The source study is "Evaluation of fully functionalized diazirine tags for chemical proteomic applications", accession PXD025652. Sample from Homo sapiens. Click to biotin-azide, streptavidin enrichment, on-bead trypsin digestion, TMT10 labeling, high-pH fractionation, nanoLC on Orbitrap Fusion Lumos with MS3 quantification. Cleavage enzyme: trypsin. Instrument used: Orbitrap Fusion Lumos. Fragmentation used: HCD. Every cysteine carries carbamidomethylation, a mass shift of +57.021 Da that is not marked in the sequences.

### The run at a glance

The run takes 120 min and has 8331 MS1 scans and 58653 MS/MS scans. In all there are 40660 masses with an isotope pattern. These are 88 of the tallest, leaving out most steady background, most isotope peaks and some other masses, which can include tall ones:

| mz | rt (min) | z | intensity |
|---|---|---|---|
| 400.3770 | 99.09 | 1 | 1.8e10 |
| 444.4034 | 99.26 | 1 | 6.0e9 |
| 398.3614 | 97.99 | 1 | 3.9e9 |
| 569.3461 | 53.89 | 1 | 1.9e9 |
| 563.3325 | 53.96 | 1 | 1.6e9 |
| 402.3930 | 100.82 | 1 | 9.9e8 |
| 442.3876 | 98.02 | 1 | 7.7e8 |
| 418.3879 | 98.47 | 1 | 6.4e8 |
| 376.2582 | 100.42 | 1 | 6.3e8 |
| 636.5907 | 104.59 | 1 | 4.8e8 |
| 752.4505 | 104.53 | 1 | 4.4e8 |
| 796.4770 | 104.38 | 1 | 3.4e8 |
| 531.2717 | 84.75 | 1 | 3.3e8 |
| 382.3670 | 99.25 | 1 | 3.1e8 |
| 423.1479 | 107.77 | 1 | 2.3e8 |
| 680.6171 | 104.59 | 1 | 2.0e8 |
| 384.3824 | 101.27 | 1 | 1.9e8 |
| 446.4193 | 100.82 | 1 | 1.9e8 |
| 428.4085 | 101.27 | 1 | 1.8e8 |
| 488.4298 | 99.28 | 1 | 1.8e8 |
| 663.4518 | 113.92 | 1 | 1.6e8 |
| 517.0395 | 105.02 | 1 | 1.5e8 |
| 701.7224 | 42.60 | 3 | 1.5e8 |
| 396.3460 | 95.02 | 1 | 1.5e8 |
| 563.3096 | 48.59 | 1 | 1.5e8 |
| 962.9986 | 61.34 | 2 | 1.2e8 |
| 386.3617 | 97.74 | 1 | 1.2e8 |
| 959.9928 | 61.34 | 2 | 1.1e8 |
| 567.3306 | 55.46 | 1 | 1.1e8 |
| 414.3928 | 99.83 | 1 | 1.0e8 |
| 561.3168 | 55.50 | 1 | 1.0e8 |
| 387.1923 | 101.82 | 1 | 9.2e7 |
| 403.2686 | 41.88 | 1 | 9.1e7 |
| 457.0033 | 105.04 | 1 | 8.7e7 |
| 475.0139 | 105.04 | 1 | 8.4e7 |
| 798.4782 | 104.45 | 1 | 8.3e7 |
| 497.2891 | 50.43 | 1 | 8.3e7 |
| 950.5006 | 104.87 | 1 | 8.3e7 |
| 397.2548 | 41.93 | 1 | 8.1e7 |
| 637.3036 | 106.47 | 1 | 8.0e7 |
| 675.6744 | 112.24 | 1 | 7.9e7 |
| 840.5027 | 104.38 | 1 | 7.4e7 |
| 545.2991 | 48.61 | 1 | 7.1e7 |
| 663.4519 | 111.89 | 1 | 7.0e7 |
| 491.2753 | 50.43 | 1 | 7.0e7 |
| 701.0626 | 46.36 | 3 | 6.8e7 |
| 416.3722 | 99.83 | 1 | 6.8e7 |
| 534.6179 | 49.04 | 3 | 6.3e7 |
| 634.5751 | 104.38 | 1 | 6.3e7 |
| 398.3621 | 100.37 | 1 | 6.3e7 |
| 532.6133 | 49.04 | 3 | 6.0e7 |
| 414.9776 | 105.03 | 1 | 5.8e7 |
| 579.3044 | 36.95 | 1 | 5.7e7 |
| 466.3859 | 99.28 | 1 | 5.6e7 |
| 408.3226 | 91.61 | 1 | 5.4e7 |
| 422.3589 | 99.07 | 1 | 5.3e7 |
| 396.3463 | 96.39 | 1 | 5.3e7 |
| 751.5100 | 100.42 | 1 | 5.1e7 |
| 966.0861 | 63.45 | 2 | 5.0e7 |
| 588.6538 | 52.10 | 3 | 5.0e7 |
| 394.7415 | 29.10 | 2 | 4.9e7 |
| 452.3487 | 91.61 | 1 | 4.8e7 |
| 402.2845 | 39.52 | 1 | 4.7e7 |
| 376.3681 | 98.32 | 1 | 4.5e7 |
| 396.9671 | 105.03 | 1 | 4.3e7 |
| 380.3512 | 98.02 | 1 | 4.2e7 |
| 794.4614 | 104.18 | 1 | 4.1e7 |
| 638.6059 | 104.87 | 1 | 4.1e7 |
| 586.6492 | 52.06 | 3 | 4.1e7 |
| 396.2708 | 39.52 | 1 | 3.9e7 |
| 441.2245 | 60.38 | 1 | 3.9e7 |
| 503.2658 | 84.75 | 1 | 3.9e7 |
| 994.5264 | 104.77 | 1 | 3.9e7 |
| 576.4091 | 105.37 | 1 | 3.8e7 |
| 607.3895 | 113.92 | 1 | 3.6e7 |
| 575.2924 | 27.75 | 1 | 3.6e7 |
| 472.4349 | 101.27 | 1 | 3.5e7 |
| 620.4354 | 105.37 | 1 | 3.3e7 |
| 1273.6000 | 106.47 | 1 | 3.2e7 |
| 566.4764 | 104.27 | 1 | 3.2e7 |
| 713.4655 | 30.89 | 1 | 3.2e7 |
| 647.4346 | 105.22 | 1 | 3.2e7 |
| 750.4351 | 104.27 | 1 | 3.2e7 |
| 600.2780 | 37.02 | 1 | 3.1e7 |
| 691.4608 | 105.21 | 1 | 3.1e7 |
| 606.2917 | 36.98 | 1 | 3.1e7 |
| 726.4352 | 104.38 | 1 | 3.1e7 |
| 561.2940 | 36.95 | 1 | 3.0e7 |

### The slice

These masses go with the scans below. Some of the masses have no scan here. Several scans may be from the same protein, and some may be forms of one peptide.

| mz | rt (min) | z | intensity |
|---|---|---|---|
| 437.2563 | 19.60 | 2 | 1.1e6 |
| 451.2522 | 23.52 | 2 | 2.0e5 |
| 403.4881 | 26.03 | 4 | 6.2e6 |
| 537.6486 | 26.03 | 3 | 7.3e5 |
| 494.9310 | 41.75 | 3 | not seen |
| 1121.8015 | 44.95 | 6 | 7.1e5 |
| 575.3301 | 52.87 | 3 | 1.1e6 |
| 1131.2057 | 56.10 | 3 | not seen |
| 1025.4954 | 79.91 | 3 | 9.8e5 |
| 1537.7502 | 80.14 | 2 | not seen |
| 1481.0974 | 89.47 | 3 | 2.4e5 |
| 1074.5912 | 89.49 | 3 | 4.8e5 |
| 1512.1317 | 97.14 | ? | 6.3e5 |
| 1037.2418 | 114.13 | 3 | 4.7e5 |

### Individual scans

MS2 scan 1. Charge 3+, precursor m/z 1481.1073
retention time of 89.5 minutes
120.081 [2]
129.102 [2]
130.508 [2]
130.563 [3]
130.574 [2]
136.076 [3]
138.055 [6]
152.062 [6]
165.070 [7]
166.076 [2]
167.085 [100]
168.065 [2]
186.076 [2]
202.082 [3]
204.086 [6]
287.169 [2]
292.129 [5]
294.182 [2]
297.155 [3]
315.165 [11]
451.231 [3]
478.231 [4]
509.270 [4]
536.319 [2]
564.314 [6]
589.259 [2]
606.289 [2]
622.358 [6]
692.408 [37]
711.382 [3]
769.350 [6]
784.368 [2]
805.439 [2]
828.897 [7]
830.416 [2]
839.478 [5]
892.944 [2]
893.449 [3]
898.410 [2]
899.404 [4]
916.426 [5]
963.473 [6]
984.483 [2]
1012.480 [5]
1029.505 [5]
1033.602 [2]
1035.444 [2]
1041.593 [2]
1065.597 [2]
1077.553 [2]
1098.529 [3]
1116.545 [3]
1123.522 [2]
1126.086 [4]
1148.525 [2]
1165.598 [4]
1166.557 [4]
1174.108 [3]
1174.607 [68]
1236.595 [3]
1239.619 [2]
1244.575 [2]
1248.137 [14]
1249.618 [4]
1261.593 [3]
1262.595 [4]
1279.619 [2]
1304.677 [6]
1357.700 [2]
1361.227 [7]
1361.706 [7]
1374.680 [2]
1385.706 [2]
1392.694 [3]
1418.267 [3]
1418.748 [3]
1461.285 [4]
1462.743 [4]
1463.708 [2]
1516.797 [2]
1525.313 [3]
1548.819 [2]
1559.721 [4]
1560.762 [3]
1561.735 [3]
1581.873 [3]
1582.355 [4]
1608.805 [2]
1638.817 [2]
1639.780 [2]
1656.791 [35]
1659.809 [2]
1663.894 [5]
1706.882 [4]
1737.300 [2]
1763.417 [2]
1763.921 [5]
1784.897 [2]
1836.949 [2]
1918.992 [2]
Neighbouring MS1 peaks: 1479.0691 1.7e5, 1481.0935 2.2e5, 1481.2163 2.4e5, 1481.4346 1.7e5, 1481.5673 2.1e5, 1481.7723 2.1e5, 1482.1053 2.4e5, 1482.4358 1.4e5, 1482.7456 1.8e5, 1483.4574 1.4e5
Match: NSLYQYFLSYLQSLLLFPPQQLKPPPELCPEDINTFK (confidence 0.90)
Assigned peaks: [(1174.607, "y20^2"), (692.408, "PPQQLK internal"), (1656.791, "y14"), (1248.137, "y21^2"), (315.165, "b3"), (828.897, "y14^2"), (1361.227, "y23^2"), (622.358, "y5"), (963.473, "y8"), (564.314, "PPQQL internal"), (1304.677, "y22^2"), (769.350, "b6"), (1012.480, "b8-NH3"), (916.426, "b7"), (1763.921, "y30^2 13C"), (1029.505, "b8"), (292.129, "YQ internal"), (478.231, "b4"), (1559.721, "y13"), (1126.086, "y19^2"), (1461.285, "y25^2"), (509.270, "y4"), (1706.882, "y29^2"), (899.404, "b7-NH3"), (1165.598, "y20-H2O^2"), (1262.595, "b10-NH3"), (1525.313, "y26^2"), (1392.694, "b11"), (1261.593, "b10-H2O"), (451.231, "PPQQ internal"), (1581.873, "y27^2"), (1116.545, "b9"), (202.082, "b2"), (297.155, "b3-H2O"), (893.449, "y15^2 13C"), (1098.529, "b9-H2O"), (1236.595, "y10"), (136.076, "imm Y"), (1374.680, "b11-H2O"), (1836.949, "y31^2"), (606.289, "b5"), (287.169, "a3"), (129.102, "y1-H2O"), (1123.522, "y9"), (1516.797, "y26-NH3^2"), (294.182, "y2"), (1279.619, "b10"), (1784.897, "y15"), (589.259, "b5-NH3"), (1763.417, "y30^2"), (1077.553, "y18^2"), (898.410, "b7-H2O"), (1239.619, "y21-NH3^2"), (892.944, "y15^2"), (120.081, "imm F"), (1639.780, "y14-NH3")]

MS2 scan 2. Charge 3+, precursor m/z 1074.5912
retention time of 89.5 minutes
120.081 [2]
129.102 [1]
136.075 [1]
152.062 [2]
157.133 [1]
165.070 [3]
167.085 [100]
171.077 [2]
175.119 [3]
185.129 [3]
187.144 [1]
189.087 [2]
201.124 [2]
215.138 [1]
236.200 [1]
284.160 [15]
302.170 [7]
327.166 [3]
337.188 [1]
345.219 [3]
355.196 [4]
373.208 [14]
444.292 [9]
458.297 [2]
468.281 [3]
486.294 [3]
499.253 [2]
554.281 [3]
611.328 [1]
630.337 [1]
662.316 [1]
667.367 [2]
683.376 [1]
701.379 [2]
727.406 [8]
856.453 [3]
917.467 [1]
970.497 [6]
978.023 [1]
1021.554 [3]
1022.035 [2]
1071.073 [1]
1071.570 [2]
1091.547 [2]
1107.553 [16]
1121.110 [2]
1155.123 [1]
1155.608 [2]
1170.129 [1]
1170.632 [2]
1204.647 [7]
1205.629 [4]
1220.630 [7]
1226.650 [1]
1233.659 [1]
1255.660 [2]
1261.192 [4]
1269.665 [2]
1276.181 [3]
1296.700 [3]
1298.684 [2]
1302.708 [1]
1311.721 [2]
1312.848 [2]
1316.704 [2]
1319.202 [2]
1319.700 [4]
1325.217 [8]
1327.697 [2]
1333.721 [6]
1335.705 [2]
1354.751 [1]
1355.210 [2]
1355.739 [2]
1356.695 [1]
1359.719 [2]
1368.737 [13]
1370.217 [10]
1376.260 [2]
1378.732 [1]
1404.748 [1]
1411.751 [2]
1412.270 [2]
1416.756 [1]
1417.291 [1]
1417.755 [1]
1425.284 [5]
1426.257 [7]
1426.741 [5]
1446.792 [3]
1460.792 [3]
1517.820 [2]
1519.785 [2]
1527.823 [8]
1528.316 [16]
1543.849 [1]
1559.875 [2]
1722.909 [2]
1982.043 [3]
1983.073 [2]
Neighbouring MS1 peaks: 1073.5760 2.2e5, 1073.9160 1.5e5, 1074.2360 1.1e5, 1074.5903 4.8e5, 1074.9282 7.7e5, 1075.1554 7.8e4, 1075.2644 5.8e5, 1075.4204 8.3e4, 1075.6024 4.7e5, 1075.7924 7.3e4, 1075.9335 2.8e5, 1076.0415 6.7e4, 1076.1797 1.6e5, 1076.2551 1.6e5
Match: not identified

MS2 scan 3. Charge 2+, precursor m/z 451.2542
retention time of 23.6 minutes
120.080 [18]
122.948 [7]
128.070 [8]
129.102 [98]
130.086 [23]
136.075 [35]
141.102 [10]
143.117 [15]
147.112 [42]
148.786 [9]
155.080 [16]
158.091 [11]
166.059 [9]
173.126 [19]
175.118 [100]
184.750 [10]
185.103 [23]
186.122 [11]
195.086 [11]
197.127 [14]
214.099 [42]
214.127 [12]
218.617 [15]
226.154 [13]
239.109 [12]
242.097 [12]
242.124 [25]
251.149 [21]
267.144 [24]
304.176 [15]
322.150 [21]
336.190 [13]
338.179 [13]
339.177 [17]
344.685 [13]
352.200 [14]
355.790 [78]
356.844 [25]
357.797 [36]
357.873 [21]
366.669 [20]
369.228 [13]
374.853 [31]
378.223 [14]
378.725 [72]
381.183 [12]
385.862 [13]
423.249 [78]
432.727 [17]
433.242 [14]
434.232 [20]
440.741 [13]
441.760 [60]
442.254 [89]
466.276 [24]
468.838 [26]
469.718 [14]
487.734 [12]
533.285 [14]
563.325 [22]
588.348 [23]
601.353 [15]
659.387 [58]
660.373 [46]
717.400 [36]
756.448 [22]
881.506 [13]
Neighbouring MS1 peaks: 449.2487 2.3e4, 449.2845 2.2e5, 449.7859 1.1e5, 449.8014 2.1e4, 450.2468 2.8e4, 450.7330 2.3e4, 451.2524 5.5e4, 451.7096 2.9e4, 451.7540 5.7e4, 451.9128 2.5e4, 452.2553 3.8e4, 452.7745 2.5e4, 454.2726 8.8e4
Match: [+27.9949]-RGPPPPPR (confidence 0.90)
Assigned peaks: [(175.118, "y1"), (442.254, "parent-H2O^2"), (660.373, "y6"), (717.400, "y7"), (242.124, "b2"), (267.144, "b5^2"), (466.276, "y4"), (185.103, "b1"), (563.325, "y5"), (322.150, "b3-NH3"), (339.177, "b3"), (218.617, "b4^2"), (533.285, "b5"), (352.200, "y3-NH3"), (369.228, "y3"), (214.127, "a2"), (158.091, "y1-NH3")]

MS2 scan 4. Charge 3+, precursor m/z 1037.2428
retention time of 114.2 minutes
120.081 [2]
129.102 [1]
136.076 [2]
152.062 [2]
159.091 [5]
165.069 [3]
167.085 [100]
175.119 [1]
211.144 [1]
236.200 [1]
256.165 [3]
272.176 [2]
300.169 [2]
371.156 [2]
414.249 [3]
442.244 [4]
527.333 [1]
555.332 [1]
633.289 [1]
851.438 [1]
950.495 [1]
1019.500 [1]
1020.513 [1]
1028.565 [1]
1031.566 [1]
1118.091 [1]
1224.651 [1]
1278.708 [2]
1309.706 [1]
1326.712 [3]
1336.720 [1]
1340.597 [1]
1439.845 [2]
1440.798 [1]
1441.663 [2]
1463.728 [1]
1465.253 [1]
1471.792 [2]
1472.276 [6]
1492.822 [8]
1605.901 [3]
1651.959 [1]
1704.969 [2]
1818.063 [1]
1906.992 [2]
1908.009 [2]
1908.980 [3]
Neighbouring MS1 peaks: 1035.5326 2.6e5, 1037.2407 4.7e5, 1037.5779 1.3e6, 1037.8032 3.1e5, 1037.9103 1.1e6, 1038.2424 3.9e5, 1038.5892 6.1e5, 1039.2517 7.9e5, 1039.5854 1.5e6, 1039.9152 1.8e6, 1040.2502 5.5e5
Match: no peptide assigned

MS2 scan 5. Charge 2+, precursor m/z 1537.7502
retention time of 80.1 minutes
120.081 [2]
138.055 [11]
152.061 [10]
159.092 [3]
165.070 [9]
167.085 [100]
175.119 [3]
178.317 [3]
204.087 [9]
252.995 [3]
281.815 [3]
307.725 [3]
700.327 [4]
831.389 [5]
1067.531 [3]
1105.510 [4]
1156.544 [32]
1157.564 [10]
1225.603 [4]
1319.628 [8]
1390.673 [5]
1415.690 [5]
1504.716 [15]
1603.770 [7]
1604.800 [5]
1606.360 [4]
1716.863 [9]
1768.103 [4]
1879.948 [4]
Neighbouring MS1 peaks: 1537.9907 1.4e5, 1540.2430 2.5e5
Match: FVPSSLSWYGAYLVNAYPLDMSQYFR (confidence 0.90)
Assigned peaks: [(1156.544, "y9"), (1504.716, "y12"), (1716.863, "y14"), (1319.628, "y10"), (1603.770, "y13"), (831.389, "y6"), (1390.673, "y11"), (1879.948, "y15"), (1067.531, "b9"), (159.092, "imm W"), (175.119, "y1"), (120.081, "imm F")]

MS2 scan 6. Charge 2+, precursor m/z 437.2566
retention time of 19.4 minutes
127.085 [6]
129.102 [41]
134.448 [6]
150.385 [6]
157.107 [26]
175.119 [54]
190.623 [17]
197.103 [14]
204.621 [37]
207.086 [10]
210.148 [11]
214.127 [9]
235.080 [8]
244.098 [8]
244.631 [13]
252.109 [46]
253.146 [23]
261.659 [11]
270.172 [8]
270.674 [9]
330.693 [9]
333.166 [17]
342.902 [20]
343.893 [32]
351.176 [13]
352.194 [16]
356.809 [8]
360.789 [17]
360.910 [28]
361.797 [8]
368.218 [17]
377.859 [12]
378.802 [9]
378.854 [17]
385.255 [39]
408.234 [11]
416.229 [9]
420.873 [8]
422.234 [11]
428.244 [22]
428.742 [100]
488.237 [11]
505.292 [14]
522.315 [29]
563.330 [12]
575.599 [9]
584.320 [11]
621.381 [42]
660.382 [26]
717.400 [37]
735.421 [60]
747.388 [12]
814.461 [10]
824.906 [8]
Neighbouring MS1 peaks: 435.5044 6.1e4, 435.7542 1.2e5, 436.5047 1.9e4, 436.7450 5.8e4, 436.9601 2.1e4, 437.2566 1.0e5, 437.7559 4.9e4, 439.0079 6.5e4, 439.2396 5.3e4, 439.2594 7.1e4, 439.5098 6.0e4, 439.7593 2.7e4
Relative to scan 3, this peptide measures about 28.00 Da lighter. Recurring here: that scan's y1, y5, y6 and y7. Moved by the same mass, divided by the ion's charge: that scan's b2 to 214.127, b4^2 to 204.621, b5 to 505.292, b5^2 to 253.146.
Match: RGPPPPPR (confidence 0.99)
Assigned peaks: [(428.742, "parent-NH3^2"), (175.119, "y1"), (717.400, "y7"), (204.621, "b4^2"), (660.382, "y6"), (157.107, "y1-H2O"), (253.146, "b5^2"), (428.244, "parent-H2O^2"), (352.194, "y3-NH3"), (197.103, "b2-NH3"), (505.292, "b5"), (244.631, "b5-NH3^2"), (563.330, "y5"), (584.320, "b6-H2O"), (408.234, "b4"), (330.693, "y6^2"), (214.127, "b2")]

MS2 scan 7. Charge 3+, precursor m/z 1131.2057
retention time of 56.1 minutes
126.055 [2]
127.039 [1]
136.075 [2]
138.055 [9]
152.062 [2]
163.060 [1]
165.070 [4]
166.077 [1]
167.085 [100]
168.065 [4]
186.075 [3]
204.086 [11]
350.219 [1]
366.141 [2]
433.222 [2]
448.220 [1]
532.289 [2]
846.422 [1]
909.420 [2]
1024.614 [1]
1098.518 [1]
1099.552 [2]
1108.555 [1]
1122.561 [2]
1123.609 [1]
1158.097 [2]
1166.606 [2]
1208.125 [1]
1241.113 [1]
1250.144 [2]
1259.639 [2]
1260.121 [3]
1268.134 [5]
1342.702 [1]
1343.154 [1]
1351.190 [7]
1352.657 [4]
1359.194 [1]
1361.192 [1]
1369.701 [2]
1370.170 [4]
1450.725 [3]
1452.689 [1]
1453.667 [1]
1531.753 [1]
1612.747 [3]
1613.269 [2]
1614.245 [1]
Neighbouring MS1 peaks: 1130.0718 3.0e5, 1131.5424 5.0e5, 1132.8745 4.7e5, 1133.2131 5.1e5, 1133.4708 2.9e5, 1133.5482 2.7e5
Match: EFYHEVHRPSHFLN[+0.9840]FALLQEGEVYSADR (confidence 0.40) / EFYHEVHRPSHFLNFALLQEGEVYSADR as its M+1 isotope (confidence 0.15)
Either deamidation, or the instrument picked a heavier isotope.
Assigned peaks (first sequence): [(1268.134, "b21-H2O^2"), (1450.725, "y13"), (136.075, "imm Y"), (448.220, "y4"), (1098.518, "b8")]

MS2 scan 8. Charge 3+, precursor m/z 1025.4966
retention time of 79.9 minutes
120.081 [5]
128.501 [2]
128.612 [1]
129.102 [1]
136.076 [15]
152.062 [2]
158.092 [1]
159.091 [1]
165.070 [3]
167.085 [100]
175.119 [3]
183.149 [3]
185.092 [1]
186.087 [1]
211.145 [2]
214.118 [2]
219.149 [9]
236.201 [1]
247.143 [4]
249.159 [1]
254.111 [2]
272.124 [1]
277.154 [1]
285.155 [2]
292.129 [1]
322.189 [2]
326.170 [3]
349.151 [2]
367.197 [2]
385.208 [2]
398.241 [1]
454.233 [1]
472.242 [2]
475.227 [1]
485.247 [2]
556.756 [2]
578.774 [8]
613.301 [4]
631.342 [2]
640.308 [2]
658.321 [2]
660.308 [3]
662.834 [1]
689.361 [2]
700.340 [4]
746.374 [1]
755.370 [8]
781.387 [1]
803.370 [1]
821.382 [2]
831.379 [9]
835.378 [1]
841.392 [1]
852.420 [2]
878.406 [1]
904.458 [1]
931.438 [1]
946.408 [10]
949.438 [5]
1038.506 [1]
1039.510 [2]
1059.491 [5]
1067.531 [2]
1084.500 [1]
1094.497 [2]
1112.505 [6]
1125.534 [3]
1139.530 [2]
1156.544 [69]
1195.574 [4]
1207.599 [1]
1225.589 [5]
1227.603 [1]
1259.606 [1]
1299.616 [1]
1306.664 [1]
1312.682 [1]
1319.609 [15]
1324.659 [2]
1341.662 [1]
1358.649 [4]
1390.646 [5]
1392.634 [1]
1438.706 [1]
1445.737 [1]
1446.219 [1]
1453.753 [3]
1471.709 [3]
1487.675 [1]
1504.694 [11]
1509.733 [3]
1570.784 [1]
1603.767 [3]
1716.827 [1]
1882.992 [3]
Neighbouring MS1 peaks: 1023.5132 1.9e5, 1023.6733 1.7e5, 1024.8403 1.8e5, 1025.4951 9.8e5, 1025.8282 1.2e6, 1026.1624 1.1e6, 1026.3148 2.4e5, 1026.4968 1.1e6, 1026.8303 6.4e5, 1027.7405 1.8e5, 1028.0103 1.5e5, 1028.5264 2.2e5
The same neutral mass as scan 5, in a different charge state and at about the same time. Recurring here: scan 5's y1, y6, y9, y10, y11, y12, y13 and y14.
Match: FVPSSLSWYGAYLVNAYPLDMSQYFR (confidence 0.99)
Assigned peaks: [(1156.544, "y9"), (1319.609, "y10"), (136.076, "imm Y"), (1504.694, "y12"), (946.408, "y7"), (219.149, "a2"), (831.379, "y6"), (578.774, "y9^2"), (120.081, "imm F"), (1059.491, "y8"), (1390.646, "y11"), (1358.649, "b12"), (247.143, "b2"), (613.301, "y4"), (700.340, "y5"), (1195.574, "b11"), (183.149, "PL-CO internal"), (1603.767, "y13"), (175.119, "y1"), (1471.709, "b13"), (660.308, "y10^2"), (326.170, "PLD internal"), (285.155, "VNA internal"), (349.151, "NAY internal"), (214.118, "VN internal"), (385.208, "PSSL internal"), (485.247, "y3"), (1139.530, "y9-NH3"), (658.321, "PSSLSW internal"), (631.342, "b6"), (1067.531, "b9"), (322.189, "y2"), (254.111, "PSS-H2O internal"), (211.145, "PL internal"), (472.242, "PSSLS internal"), (904.458, "b8"), (158.092, "y1-NH3"), (292.129, "QY internal"), (931.438, "y15-H2O^2"), (277.154, "YL internal"), (272.124, "PSS internal"), (186.087, "NA internal"), (249.159, "YL-CO internal"), (1716.827, "y14"), (1487.675, "y12-NH3"), (398.241, "LVNA internal"), (185.092, "PS internal"), (159.091, "imm W"), (1570.784, "b14")]

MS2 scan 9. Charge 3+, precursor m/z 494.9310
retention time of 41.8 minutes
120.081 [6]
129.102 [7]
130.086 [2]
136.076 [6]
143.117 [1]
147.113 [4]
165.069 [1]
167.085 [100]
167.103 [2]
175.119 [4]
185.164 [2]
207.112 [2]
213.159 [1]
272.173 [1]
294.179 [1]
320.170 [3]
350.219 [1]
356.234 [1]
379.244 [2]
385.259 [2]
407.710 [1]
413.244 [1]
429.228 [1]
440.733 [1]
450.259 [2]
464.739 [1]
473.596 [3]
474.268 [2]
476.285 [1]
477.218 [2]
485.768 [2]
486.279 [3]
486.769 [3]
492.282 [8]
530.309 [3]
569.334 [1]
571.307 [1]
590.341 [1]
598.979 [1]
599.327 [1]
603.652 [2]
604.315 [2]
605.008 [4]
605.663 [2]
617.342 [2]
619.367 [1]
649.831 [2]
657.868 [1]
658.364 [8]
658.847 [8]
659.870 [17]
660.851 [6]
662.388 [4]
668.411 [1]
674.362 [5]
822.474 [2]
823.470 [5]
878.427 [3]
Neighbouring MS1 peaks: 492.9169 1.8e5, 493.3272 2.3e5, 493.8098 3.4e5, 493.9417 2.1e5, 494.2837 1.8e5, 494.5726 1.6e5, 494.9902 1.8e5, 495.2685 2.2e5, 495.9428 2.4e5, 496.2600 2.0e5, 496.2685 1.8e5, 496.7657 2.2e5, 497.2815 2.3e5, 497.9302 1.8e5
Match: RYPLSGM[+15.9949]GLPTFK (confidence 0.99)
Assigned peaks: [(492.282, "y4"), (129.102, "y1-H2O"), (120.081, "imm F"), (136.076, "imm Y"), (674.362, "b6"), (662.388, "y6"), (147.113, "y1"), (320.170, "b2"), (473.596, "parent-CH4SO^3"), (530.309, "b4"), (878.427, "b8"), (474.268, "y4-H2O"), (130.086, "y1-NH3"), (617.342, "b5"), (599.327, "b5-H2O"), (294.179, "y2")]

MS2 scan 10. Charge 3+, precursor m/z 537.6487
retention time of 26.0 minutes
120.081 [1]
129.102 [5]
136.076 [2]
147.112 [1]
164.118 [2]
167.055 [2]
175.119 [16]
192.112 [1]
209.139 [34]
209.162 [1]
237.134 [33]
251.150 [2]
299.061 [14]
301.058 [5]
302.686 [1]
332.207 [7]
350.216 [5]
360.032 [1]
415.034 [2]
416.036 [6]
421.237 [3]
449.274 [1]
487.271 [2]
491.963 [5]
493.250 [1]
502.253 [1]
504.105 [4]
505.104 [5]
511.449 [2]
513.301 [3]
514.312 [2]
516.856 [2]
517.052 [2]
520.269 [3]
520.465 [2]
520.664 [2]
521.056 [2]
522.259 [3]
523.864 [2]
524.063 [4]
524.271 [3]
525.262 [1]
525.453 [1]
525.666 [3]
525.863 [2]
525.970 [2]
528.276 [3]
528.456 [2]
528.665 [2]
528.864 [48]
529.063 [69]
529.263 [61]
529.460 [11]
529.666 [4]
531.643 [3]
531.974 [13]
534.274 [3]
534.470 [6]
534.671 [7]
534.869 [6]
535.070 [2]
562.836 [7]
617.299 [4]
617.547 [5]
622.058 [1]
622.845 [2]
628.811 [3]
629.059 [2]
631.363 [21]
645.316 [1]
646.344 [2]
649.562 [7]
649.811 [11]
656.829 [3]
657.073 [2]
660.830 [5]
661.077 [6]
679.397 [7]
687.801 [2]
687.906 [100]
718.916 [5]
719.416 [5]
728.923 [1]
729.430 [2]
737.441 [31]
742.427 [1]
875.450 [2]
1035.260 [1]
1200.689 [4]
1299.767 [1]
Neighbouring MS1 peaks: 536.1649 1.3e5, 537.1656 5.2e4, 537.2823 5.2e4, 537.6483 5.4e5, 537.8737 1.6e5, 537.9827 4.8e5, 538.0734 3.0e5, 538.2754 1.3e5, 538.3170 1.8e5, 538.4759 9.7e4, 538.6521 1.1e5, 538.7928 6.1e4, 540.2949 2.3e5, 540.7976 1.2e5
Match: HVLHVQLNRPNKR (confidence 0.99)
Assigned peaks: [(687.906, "y11^2"), (209.139, "a2"), (237.134, "b2"), (737.441, "y12^2"), (631.363, "y10^2"), (175.119, "y1"), (531.974, "parent-NH3^3"), (562.836, "y9^2"), (332.207, "b3-H2O"), (679.397, "y11-NH3^2"), (719.416, "b12^2 13C"), (350.216, "b3"), (718.916, "b12^2"), (491.963, "y12^3"), (531.643, "parent-H2O^3"), (513.301, "y8^2"), (622.845, "y10-NH3^2"), (487.271, "b4"), (729.430, "y12-NH3^2 13C"), (514.312, "y4"), (251.150, "LH internal"), (728.923, "y12-NH3^2"), (449.274, "y7^2")]

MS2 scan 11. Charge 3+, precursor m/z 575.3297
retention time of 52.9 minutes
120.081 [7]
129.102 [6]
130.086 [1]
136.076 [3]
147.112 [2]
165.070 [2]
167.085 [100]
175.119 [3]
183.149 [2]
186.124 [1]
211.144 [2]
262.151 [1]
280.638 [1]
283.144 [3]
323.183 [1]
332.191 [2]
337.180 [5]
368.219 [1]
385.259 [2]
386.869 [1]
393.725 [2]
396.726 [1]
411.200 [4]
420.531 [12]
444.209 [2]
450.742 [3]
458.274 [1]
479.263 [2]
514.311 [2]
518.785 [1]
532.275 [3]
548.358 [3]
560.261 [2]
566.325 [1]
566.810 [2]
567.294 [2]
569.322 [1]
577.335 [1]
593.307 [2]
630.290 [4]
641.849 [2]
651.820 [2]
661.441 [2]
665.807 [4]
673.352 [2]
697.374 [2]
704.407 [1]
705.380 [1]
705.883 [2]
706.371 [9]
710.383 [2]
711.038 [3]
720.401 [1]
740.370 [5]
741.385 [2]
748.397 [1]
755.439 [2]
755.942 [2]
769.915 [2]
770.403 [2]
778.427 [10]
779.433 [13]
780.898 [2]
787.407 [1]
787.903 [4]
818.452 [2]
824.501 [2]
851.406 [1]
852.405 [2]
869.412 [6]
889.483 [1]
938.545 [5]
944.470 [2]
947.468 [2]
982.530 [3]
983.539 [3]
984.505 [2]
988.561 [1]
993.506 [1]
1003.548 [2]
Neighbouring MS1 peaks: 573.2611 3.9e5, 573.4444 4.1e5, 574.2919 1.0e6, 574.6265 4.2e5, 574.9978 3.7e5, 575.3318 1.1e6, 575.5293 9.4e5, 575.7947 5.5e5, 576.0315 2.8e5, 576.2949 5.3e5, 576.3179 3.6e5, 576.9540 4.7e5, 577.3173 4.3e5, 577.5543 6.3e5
Match: HREHLINYIIFLR (confidence 0.99)
Assigned peaks: [(120.081, "imm F"), (337.180, "b5^2"), (938.545, "y7"), (175.119, "y1"), (136.076, "imm Y"), (532.275, "b8^2"), (450.742, "b7^2"), (548.358, "y4"), (661.441, "y5"), (673.352, "b5"), (710.383, "b11-NH3^2"), (824.501, "y6"), (393.725, "b6^2"), (280.638, "b4^2"), (569.322, "parent-H2O^3")]

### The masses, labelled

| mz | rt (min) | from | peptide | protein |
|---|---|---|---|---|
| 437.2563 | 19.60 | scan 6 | RGPPPPPR | RBMX (or a close relative) |
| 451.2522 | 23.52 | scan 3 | [+27.9949]-RGPPPPPR | RBMX (or a close relative) |
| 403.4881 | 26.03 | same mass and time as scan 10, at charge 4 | HVLHVQLNRPNKR | ECH1 |
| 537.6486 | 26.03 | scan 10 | HVLHVQLNRPNKR | ECH1 |
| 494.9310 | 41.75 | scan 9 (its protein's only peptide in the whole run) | RYPLSGM[+15.9949]GLPTFK | AGPS (rests on one peptide) |
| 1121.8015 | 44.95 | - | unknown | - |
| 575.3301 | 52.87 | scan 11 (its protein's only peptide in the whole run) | HREHLINYIIFLR | TMEM41B (rests on one peptide) |
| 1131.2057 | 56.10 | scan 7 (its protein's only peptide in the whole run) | EFYHEVHRPSHFLN[+0.9840]FALLQEGEVYSADR (only a guess) | PRPF8, if the peptide is right (rests on one peptide) |
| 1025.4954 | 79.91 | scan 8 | FVPSSLSWYGAYLVNAYPLDMSQYFR | CPT2 |
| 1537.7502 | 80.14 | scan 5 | FVPSSLSWYGAYLVNAYPLDMSQYFR | CPT2 |
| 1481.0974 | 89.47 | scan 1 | NSLYQYFLSYLQSLLLFPPQQLKPPPELCPEDINTFK | IMMT |
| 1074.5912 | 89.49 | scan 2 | unknown | - |
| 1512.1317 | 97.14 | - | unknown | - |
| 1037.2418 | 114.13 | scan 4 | unknown | - |